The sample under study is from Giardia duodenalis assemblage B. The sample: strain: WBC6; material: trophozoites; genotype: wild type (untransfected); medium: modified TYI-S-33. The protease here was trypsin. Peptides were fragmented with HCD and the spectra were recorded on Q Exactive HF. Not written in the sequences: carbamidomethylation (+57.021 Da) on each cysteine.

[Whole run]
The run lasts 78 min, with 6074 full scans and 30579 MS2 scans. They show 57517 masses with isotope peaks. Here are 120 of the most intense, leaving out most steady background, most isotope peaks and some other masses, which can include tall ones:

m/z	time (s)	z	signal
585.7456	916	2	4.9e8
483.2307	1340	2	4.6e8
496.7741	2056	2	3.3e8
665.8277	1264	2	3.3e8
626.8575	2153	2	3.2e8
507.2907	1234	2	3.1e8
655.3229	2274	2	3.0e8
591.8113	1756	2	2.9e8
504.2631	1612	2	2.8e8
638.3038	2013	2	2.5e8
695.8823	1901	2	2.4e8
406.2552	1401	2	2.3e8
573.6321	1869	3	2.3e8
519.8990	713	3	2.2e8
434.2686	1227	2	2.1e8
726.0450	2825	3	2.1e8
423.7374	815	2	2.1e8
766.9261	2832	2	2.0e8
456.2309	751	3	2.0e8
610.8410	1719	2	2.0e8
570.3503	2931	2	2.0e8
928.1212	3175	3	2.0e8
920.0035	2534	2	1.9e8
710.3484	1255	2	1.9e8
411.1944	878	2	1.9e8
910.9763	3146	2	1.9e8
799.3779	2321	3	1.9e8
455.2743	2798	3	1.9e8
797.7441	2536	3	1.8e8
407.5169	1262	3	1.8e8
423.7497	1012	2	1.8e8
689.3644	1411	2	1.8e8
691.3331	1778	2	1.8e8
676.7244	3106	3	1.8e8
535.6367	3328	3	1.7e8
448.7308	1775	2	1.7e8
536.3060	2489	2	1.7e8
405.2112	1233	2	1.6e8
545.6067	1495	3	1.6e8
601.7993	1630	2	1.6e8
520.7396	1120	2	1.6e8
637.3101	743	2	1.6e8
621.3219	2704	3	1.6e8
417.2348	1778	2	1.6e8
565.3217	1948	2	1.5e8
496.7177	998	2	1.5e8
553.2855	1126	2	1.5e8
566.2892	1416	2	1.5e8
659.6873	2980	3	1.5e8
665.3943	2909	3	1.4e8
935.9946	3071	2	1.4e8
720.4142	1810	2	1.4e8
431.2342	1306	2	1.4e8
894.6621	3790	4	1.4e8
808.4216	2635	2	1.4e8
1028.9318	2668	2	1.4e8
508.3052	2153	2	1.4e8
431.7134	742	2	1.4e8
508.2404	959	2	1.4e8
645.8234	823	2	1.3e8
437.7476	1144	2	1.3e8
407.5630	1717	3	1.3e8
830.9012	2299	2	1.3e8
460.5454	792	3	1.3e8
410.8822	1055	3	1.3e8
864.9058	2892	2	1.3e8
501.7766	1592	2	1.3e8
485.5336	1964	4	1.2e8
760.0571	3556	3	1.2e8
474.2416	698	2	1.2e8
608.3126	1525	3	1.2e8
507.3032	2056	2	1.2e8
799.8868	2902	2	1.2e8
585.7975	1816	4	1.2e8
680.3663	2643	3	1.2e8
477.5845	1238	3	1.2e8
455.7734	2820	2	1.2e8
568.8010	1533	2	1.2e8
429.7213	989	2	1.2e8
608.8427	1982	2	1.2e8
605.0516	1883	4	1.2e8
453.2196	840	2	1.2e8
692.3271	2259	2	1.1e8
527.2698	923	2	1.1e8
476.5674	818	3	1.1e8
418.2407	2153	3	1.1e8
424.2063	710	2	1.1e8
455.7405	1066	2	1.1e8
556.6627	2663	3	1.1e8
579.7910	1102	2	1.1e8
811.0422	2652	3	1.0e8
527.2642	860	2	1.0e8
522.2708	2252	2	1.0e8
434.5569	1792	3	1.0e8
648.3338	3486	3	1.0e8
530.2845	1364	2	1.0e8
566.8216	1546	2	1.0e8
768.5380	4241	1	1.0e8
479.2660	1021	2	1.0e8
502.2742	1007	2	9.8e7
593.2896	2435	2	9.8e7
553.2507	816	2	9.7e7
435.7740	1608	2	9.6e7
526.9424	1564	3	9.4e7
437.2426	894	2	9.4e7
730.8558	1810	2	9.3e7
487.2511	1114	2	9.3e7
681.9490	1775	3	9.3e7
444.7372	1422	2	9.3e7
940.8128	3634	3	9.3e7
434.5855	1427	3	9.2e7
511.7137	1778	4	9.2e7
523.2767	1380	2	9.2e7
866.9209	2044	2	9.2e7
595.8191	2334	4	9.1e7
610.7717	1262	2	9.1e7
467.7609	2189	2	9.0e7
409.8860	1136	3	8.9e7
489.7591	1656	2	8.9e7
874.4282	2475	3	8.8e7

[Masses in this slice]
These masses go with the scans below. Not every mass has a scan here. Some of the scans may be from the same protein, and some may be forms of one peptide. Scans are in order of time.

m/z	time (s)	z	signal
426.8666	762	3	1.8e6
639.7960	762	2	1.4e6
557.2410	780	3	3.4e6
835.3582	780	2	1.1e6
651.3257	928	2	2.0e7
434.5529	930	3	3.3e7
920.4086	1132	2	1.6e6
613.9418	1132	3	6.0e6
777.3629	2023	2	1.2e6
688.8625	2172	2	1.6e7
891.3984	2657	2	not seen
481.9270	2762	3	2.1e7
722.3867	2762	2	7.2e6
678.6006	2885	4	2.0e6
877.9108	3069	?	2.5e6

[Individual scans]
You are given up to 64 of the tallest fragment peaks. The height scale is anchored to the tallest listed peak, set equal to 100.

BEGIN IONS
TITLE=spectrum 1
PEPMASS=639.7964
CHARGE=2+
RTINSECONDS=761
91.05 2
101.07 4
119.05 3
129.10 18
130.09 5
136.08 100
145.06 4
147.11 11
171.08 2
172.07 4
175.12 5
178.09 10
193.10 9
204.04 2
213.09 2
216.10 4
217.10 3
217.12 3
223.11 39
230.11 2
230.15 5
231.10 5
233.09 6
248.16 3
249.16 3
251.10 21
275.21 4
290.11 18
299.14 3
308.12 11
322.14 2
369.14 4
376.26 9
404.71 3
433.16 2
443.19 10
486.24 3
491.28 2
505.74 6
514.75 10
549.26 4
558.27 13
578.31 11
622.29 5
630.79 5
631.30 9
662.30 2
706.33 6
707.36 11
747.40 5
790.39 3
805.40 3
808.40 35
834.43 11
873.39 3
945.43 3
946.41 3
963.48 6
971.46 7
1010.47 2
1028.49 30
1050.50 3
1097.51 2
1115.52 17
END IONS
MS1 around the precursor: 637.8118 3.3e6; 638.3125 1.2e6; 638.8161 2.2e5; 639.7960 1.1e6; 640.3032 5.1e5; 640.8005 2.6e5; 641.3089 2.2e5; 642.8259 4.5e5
Peak assignments: 129.10 = y1-H2O, 130.09 = y1-NH3, 136.08 = immonium Y, 147.11 = y1, 213.09 = internal-TE-H2O, 223.11 = a2, 230.15 = internal-TK, 231.10 = internal-TE, 233.09 = b2-H2O, 251.10 = b2, 275.21 = y2, 290.11 = b3-H2O, 308.12 = b3, 322.14 = internal-GYT, 376.26 = y3, 404.71 = y7^2, 486.24 = y8^2, 491.28 = y4, 505.74 = y9-H2O^2, 514.75 = y9^2, 549.26 = y10-H2O^2, 558.27 = y10^2, 578.31 = y5, 630.79 = prec-H2O^2, 707.36 = y6, 790.39 = y7-H2O, 808.40 = y7, 971.46 = y8, 1010.47 = y9-H2O, 1028.49 = y9, 1097.51 = y10-H2O, 1115.52 = y10
Assignment: YSGYTESDTKK 0.99
Probable co-eluting peptide: SGATESGSANAVTK [z=2] - 145.06 = b2, 216.10 = b3, 248.16 = y2, 747.40 = y8, 834.43 = y9, 963.48 = y10

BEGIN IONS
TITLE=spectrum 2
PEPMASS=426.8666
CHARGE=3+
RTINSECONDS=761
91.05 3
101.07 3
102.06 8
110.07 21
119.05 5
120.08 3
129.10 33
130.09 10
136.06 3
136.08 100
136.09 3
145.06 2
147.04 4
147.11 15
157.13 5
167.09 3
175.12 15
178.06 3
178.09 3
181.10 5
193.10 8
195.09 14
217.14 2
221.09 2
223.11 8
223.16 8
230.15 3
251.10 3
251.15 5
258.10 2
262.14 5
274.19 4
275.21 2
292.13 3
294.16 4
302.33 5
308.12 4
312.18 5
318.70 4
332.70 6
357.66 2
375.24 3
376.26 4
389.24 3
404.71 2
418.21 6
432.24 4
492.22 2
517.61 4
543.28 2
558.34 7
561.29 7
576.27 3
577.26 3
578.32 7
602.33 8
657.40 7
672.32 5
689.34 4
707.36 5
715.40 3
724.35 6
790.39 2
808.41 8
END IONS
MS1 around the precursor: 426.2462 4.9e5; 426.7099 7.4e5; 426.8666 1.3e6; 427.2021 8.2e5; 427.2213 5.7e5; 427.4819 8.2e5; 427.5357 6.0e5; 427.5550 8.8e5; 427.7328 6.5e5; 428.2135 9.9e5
Same neutral mass as scan 1, at another charge and at about the same time. The peaks in common include that scan's b2, b3, y1, y2, y3, y6, y7 and y7^2.
Peak assignments: 102.06 = immonium E, 129.10 = y1-H2O, 130.09 = y1-NH3, 136.08 = immonium Y, 145.06 = internal-SG, 147.11 = y1, 193.10 = internal-GY-CO, 221.09 = internal-GY, 223.11 = a2, 230.15 = internal-TK, 251.10 = b2, 275.21 = y2, 308.12 = b3, 376.26 = y3, 404.71 = y7^2, 561.29 = y5-NH3, 689.34 = y6-H2O, 707.36 = y6, 790.39 = y7-H2O, 808.41 = y7
Assignment: YSGYTESDTKK 0.99

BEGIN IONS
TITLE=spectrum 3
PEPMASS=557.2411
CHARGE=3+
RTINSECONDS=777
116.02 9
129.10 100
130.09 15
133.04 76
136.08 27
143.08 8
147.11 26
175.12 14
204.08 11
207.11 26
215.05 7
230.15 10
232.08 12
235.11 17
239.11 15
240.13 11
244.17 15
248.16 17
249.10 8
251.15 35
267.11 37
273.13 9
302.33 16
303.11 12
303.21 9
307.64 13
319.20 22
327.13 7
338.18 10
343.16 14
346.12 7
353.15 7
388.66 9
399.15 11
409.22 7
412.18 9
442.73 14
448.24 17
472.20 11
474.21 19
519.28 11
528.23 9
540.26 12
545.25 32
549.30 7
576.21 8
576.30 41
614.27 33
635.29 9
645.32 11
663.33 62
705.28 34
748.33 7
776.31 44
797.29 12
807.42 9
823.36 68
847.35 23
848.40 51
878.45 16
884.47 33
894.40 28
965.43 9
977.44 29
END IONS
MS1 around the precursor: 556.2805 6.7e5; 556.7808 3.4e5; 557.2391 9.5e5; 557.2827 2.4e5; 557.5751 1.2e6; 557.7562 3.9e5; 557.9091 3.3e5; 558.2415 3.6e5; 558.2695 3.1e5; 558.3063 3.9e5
Peak assignments: 129.10 = y1-H2O, 130.09 = y1-NH3, 133.04 = immonium C(cam), 143.08 = internal-AA, 147.11 = y1, 204.08 = internal-AC-CO, 230.15 = y2-H2O, 232.08 = internal-AC, 248.16 = y2, 273.13 = b5^2, 303.11 = internal-AAC, 319.20 = y3, 346.12 = internal-CNA, 353.15 = b6^2, 388.66 = b7^2, 412.18 = y8^2, 448.24 = y4, 474.21 = b4, 519.28 = y5, 528.23 = b5-NH3, 545.25 = b5, 576.30 = y6, 645.32 = y7-H2O, 663.33 = y7, 705.28 = b6, 776.31 = b7, 823.36 = y8, 847.35 = b8, 894.40 = y9, 965.43 = y10
Assignment: KCNAACAACSGAEATK 0.99

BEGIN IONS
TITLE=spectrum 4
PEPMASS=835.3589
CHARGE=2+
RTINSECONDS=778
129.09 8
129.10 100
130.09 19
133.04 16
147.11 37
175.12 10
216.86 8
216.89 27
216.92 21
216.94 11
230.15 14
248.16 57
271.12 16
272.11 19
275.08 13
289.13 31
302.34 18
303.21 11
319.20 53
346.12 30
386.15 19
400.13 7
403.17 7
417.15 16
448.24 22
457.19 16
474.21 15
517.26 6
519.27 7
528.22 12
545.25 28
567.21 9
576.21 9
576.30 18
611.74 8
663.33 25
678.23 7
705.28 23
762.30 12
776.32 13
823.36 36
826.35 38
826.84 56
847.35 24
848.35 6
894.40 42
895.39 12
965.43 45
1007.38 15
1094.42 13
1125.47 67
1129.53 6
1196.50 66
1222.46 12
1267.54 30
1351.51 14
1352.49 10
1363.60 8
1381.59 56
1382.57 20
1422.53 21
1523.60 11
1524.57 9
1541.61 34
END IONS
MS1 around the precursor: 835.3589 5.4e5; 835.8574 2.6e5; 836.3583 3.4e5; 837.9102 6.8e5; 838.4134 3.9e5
Same neutral mass as scan 3, at another charge and at about the same time. Recurring here: scan 3's y3, y4, y5, y6, y7, y8, y9 and y10.
Peak assignments: 129.10 = y1-H2O, 130.09 = y1-NH3, 133.04 = immonium C(cam), 147.11 = y1, 230.15 = y2-H2O, 248.16 = y2, 271.12 = b2-H2O, 272.11 = b2-NH3, 275.08 = internal-CN, 289.13 = b2, 319.20 = y3, 346.12 = internal-CNA, 386.15 = b3-NH3, 403.17 = b3, 417.15 = internal-CNAA, 448.24 = y4, 457.19 = b4-NH3, 474.21 = b4, 517.26 = a5, 519.27 = y5, 528.22 = b5-NH3, 545.25 = b5, 567.21 = b11-H2O^2, 576.21 = b11^2, 576.30 = y6, 611.74 = b12^2, 663.33 = y7, 705.28 = b6, 762.30 = b15^2, 776.32 = b7, 823.36 = y8, 826.35 = prec-H2O^2, 826.84 = prec-NH3^2, 847.35 = b8, 894.40 = y9, 965.43 = y10, 1007.38 = b9, 1094.42 = b10, 1125.47 = y11, 1196.50 = y12, 1222.46 = b12, 1267.54 = y13, 1351.51 = b13, 1363.60 = y14-H2O, 1381.59 = y14, 1422.53 = b14, 1523.60 = b15, 1524.57 = y15-NH3, 1541.61 = y15
Assignment: KCNAACAACSGAEATK 0.99

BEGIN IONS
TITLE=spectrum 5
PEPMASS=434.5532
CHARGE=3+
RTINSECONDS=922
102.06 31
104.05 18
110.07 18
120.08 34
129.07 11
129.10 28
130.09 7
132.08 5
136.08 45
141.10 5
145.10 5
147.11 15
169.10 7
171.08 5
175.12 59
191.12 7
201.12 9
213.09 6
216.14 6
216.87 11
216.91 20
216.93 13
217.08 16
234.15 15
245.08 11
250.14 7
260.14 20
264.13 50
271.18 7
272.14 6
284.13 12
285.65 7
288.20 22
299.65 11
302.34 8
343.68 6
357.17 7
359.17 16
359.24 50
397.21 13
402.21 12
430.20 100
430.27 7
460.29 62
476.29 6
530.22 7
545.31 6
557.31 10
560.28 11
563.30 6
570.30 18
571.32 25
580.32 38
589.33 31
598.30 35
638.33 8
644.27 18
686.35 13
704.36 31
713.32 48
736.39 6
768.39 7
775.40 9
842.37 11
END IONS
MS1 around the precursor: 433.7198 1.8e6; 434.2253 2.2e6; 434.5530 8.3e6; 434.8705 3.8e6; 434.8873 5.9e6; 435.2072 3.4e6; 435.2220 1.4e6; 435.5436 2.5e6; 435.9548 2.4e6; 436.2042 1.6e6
Peak assignments: 102.06 = immonium E, 141.10 = internal-AP-CO, 169.10 = internal-AP, 175.12 = y1, 217.08 = internal-DE-CO, 245.08 = internal-DE, 264.13 = b5^2, 271.18 = y2-NH3, 272.14 = internal-RD, 284.13 = internal-DAP, 288.20 = y2, 299.65 = b6^2, 343.68 = y6-H2O^2, 357.17 = b7^2, 359.17 = b3, 359.24 = y3, 430.20 = b4, 460.29 = y4, 570.30 = a6, 571.32 = y5-H2O, 589.33 = y5, 598.30 = b6, 686.35 = y6-H2O, 704.36 = y6, 713.32 = b7, 775.40 = y7, 842.37 = b8
Assignment: SRDAPADETAIR 0.99

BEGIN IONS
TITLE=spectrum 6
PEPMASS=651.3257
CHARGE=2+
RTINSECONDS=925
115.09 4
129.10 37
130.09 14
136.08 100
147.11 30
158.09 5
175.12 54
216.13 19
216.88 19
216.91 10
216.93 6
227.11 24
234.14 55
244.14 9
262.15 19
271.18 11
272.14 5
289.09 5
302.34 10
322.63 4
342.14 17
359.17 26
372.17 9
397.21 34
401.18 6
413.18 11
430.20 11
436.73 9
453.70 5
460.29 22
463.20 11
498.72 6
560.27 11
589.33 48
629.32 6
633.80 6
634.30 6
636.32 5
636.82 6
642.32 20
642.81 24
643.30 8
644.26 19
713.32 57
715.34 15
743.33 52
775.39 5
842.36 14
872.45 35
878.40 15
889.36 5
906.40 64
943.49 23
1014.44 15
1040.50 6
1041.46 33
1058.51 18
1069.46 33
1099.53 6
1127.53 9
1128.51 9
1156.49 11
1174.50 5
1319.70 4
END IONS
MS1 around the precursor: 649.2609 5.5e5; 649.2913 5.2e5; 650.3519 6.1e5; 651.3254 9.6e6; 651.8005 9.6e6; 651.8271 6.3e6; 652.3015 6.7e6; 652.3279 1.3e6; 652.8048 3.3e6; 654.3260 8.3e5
The same neutral mass as scan 5, at another charge and at about the same time. Shared peaks include scan 5's b3, b4, b7, b8, y1, y4, y5 and y7.
Peak assignments: 158.09 = y1-NH3, 175.12 = y1, 227.11 = b2-NH3, 244.14 = b2, 271.18 = y2-NH3, 272.14 = internal-RD, 342.14 = b3-NH3, 359.17 = b3, 413.18 = b4-NH3, 430.20 = b4, 436.73 = y8^2, 460.29 = y4, 463.20 = b9-H2O^2, 498.72 = b10-H2O^2, 589.33 = y5, 642.32 = prec-H2O^2, 642.81 = prec-NH3^2, 713.32 = b7, 775.39 = y7, 842.36 = b8, 872.45 = y8, 943.49 = y9, 1014.44 = b10, 1040.50 = y10-H2O, 1058.51 = y10, 1127.53 = b11
Assignment: SRDAPADETAIR 0.99

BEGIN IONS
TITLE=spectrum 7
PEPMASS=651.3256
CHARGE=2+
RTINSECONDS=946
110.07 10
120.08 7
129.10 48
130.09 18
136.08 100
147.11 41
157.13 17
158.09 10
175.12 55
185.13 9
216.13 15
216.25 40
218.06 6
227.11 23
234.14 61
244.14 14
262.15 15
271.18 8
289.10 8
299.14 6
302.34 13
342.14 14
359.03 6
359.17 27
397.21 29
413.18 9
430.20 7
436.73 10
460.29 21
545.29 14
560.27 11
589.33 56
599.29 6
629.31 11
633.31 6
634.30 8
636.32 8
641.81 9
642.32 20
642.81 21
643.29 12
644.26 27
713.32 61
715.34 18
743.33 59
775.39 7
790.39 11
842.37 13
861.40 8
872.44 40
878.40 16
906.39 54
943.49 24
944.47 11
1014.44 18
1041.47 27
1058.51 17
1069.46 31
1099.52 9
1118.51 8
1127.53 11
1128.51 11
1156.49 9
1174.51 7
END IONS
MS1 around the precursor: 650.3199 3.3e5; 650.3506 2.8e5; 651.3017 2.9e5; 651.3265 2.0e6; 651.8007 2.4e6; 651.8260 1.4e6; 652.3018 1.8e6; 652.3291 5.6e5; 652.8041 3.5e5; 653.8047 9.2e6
Same precursor as scan 6 and at about the same time. Shared peaks include that scan's y1, y4, y5, y7, y8, y8^2, y9 and y10.
Peak assignments: 158.09 = y1-NH3, 175.12 = y1, 227.11 = b2-NH3, 244.14 = b2, 271.18 = y2-NH3, 342.14 = b3-NH3, 359.17 = b3, 413.18 = b4-NH3, 430.20 = b4, 436.73 = y8^2, 460.29 = y4, 589.33 = y5, 599.29 = y11-NH3^2, 642.32 = prec-H2O^2, 642.81 = prec-NH3^2, 713.32 = b7, 775.39 = y7, 842.37 = b8, 872.44 = y8, 943.49 = y9, 1014.44 = b10, 1041.47 = y10-NH3, 1058.51 = y10, 1127.53 = b11
Assignment: SRDAPADETAIR 0.99

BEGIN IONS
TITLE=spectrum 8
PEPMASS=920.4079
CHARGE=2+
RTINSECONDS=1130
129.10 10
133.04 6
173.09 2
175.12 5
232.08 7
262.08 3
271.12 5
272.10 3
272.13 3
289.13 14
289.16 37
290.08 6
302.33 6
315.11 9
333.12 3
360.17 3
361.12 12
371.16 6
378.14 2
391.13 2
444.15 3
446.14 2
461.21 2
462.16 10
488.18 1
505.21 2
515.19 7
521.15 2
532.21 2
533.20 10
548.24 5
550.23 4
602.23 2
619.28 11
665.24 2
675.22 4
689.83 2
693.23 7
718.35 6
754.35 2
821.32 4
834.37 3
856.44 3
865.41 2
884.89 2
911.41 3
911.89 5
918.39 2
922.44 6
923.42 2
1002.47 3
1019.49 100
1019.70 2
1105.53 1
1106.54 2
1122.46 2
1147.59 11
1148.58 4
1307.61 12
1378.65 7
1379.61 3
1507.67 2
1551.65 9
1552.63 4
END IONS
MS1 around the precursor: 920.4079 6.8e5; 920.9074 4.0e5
Peak assignments: 133.04 = immonium C(cam), 173.09 = b2, 175.12 = y1, 232.08 = internal-AC, 262.08 = internal-TC, 272.13 = y2-NH3, 289.13 = internal-CK, 289.16 = y2, 290.08 = internal-CE, 315.11 = b3-H2O, 333.12 = b3, 360.17 = internal-ACK, 361.12 = internal-CEA, 391.13 = internal-TCE, 444.15 = b4-H2O, 461.21 = y4, 462.16 = b4, 505.21 = a5, 515.19 = b5-H2O, 521.15 = internal-CEAC, 533.20 = b5, 548.24 = y5, 619.28 = y6, 665.24 = a6, 675.22 = b6-H2O, 689.83 = y13^2, 693.23 = b6, 718.35 = y7, 754.35 = y14^2, 821.32 = b7, 834.37 = y15^2, 865.41 = y8, 884.89 = y16^2, 911.41 = prec-H2O^2, 911.89 = prec-NH3^2, 918.39 = b8, 922.44 = y9, 1002.47 = y10-NH3, 1019.49 = y10, 1122.46 = b10, 1147.59 = y11, 1307.61 = y12, 1378.65 = y13, 1379.61 = b13, 1551.65 = b15
Assignment: ATCEACKPGFVASGDNR 0.99

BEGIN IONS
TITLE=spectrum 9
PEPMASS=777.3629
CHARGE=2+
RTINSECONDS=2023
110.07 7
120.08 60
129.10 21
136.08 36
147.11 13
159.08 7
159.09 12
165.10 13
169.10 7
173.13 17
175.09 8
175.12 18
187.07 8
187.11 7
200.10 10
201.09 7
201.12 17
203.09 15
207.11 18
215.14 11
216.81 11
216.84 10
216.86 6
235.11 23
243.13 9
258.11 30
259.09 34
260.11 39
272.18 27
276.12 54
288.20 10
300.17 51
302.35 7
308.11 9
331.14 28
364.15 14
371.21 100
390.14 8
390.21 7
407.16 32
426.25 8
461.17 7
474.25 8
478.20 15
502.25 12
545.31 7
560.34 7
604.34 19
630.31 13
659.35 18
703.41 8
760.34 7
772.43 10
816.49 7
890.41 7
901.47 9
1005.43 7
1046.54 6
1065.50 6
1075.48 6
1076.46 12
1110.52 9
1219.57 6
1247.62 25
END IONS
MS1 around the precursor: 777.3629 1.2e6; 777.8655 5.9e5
Peak assignments: 120.08 = immonium F, 159.08 = a2, 175.12 = y1, 187.07 = b2, 288.20 = y2, 545.31 = y5, 659.35 = y6, 772.43 = y7, 901.47 = y8, 1219.57 = y11
Assignment: DAFGNM[Oxidation]EINGAELR with an M+1 precursor 0.90

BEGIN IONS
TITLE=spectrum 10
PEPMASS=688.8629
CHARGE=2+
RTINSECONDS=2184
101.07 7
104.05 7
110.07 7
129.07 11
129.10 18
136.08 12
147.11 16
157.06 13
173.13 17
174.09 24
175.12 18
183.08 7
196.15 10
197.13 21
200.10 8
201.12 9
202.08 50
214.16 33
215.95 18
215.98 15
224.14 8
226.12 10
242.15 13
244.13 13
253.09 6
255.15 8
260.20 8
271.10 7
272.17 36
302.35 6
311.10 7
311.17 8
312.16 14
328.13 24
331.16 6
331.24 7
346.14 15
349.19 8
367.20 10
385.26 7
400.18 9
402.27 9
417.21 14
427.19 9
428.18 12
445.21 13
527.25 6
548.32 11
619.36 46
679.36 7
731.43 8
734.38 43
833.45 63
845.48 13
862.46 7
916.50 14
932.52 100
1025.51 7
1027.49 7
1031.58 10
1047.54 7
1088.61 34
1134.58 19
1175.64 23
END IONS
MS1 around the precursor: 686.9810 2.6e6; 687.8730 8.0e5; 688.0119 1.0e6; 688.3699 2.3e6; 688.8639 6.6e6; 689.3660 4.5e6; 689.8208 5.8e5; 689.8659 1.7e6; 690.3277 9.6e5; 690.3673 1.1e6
Peak assignments: 136.08 = immonium Y, 174.09 = a2, 175.12 = y1, 202.08 = b2, 226.12 = internal-SGV-H2O, 244.13 = internal-SGV, 255.15 = y2-NH3, 271.10 = b3-H2O, 272.17 = y2, 328.13 = b4-H2O, 331.16 = internal-SSGV, 346.14 = b4, 385.26 = y3, 417.21 = a5, 427.19 = b5-H2O, 428.18 = b5-NH3, 445.21 = b5, 527.25 = b6-NH3, 548.32 = y4, 619.36 = y5, 734.38 = y6, 833.45 = y7, 932.52 = y8, 1031.58 = y9, 1088.61 = y10, 1175.64 = y11
Assignment: NSSGVVVDAYIPR 0.99

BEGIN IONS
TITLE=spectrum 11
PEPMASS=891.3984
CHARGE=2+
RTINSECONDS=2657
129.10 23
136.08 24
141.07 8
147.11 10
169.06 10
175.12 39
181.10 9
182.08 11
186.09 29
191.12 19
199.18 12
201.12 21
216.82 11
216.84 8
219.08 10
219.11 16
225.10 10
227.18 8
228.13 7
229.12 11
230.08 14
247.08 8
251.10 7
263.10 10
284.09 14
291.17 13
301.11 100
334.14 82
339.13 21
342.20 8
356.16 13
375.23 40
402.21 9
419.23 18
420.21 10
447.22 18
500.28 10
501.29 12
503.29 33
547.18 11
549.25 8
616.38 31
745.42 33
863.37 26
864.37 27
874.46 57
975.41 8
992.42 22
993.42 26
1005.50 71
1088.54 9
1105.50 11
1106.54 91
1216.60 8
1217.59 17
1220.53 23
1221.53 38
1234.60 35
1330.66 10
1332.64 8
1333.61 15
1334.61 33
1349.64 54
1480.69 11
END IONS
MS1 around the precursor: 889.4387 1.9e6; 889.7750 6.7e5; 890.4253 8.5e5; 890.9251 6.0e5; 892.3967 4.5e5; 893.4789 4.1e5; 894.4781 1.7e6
Peak assignments: 169.06 = b2-NH3, 175.12 = y1, 186.09 = b2, 201.12 = internal-SL, 219.08 = internal-DM-CO, 230.08 = internal-ND, 247.08 = internal-DM, 284.09 = b3-NH3, 301.11 = b3, 375.23 = y3, 503.29 = y4, 547.18 = b5, 616.38 = y5, 745.42 = y6, 874.46 = y7, 1005.50 = y8, 1088.54 = y9-H2O, 1106.54 = y9, 1216.60 = y10-H2O, 1217.59 = y10-NH3, 1234.60 = y10, 1349.64 = y11, 1480.69 = y12
Assignment: ANDMDQTMEELQSLR with an M+1 precursor 0.99

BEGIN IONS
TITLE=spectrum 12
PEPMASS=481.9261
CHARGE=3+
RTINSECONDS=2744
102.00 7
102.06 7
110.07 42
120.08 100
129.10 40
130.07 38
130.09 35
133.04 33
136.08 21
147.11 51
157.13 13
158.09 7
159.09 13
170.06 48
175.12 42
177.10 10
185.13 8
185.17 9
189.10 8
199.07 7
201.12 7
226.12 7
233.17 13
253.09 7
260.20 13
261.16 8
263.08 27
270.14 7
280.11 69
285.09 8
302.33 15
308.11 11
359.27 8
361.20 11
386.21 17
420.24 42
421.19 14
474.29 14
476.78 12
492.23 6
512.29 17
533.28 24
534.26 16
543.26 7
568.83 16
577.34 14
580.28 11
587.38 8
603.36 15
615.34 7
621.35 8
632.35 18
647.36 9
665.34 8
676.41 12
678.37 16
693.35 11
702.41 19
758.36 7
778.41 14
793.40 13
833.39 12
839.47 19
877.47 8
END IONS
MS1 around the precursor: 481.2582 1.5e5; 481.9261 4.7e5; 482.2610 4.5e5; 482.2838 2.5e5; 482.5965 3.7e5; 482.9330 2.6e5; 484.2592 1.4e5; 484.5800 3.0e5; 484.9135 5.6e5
Peak assignments: 110.07 = immonium H, 120.08 = immonium F, 129.10 = y1-H2O, 130.09 = y1-NH3, 133.04 = a1, 147.11 = y1, 157.13 = internal-LA-CO, 185.13 = internal-LA, 233.17 = internal-FL-CO, 253.09 = internal-HD, 260.20 = y2, 261.16 = internal-FL, 280.11 = a2, 308.11 = b2, 359.27 = y3, 420.24 = y7^2, 421.19 = b3, 474.29 = y4, 476.78 = y8^2, 492.23 = b4, 512.29 = y9^2, 534.26 = b9-H2O^2, 543.26 = b9^2, 568.83 = y10^2, 587.38 = y5, 702.41 = y6, 839.47 = y7
Assignment: CFLAIHDLDVLK 0.99

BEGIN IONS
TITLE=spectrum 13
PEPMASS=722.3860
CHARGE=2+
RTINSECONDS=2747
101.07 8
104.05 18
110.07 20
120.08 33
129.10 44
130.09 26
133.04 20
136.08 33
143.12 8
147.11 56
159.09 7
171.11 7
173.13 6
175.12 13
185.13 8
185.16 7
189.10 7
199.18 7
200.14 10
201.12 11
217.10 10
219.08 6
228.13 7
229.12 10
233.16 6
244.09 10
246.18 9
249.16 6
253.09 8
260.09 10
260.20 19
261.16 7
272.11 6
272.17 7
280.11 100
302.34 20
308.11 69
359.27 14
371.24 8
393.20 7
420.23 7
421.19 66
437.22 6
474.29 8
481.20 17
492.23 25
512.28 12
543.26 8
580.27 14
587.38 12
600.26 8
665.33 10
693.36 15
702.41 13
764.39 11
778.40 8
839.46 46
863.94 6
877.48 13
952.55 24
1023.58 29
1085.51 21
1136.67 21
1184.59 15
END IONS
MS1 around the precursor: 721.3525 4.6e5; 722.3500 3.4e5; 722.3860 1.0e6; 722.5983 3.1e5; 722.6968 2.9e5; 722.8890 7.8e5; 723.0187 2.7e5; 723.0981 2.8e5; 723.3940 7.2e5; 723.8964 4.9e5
Same neutral mass as scan 12, at another charge and at about the same time. Shared peaks include that scan's y1, y2, y3, y4, y5, y6, y7 and y7^2.
Peak assignments: 110.07 = immonium H, 120.08 = immonium F, 129.10 = y1-H2O, 130.09 = y1-NH3, 133.04 = a1, 147.11 = y1, 185.13 = internal-LA, 201.12 = internal-DL-CO, 229.12 = internal-DL, 233.16 = internal-FL-CO, 253.09 = internal-HD, 260.20 = y2, 261.16 = internal-FL, 280.11 = a2, 308.11 = b2, 359.27 = y3, 393.20 = a3, 420.23 = y7^2, 421.19 = b3, 437.22 = internal-AIHD, 474.29 = y4, 481.20 = internal-HDLD, 492.23 = b4, 543.26 = b9^2, 587.38 = y5, 702.41 = y6, 839.46 = y7, 952.55 = y8, 1023.58 = y9, 1085.51 = b9, 1136.67 = y10
Assignment: CFLAIHDLDVLK 0.99

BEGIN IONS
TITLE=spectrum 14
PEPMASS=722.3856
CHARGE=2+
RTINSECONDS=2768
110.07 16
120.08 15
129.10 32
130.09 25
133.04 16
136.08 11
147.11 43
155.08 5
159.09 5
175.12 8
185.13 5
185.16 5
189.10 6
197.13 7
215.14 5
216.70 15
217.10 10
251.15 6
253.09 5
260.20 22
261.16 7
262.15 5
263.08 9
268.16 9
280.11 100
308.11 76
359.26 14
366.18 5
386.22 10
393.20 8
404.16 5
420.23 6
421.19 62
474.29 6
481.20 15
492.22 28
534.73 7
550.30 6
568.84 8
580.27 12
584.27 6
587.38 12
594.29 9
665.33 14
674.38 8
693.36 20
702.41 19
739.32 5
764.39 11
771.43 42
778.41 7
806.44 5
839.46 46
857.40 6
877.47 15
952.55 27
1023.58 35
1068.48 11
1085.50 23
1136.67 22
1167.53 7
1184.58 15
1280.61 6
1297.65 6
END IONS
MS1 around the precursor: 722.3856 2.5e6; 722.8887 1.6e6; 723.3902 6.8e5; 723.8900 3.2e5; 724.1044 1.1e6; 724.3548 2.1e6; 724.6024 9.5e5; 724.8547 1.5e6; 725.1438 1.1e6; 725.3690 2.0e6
The same neutral mass as scan 12, at another charge and at about the same time. Shared peaks include scan 12's y2, y3, y4, y5, y6, y7, y7^2 and y10^2.
Peak assignments: 110.07 = immonium H, 120.08 = immonium F, 129.10 = y1-H2O, 130.09 = y1-NH3, 133.04 = a1, 147.11 = y1, 185.13 = internal-LA, 251.15 = internal-IH, 253.09 = internal-HD, 260.20 = y2, 261.16 = internal-FL, 280.11 = a2, 308.11 = b2, 359.26 = y3, 366.18 = internal-IHD, 393.20 = a3, 420.23 = y7^2, 421.19 = b3, 474.29 = y4, 481.20 = internal-HDLD, 492.22 = b4, 568.84 = y10^2, 587.38 = y5, 702.41 = y6, 839.46 = y7, 857.40 = b7, 952.55 = y8, 1023.58 = y9, 1085.50 = b9, 1136.67 = y10, 1184.58 = b10, 1297.65 = b11
Assignment: CFLAIHDLDVLK 0.99

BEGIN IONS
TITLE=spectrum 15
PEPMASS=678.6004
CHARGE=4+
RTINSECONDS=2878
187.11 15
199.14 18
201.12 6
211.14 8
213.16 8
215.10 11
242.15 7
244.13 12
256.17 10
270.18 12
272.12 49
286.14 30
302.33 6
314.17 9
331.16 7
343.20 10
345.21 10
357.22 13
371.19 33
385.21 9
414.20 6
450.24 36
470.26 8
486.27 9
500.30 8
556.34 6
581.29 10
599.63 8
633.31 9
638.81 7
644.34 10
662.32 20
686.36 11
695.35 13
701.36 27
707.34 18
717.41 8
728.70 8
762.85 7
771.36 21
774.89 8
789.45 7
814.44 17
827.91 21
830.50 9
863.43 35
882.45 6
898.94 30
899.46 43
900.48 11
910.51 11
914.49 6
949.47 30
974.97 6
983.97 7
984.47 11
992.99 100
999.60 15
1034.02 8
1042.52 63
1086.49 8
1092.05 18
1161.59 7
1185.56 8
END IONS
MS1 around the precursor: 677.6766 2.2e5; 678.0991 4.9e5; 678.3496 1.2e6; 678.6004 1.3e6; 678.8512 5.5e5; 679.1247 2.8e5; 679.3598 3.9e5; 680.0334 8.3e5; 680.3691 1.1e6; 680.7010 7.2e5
Peak assignments: no assignments
Assignment: none found

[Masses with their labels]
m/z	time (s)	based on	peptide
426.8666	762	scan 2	YSGYTESDTKK
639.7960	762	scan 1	YSGYTESDTKK
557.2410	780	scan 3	KCNAACAACSGAEATK
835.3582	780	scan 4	KCNAACAACSGAEATK
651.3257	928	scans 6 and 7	SRDAPADETAIR
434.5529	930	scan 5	SRDAPADETAIR
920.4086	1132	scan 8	ATCEACKPGFVASGDNR
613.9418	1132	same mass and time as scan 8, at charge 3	ATCEACKPGFVASGDNR
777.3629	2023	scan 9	DAFGNM[Oxidation]EINGAELR with an M+1 precursor
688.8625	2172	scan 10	NSSGVVVDAYIPR
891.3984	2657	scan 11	ANDMDQTMEELQSLR with an M+1 precursor
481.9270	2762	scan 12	CFLAIHDLDVLK
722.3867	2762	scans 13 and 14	CFLAIHDLDVLK
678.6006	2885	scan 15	unknown
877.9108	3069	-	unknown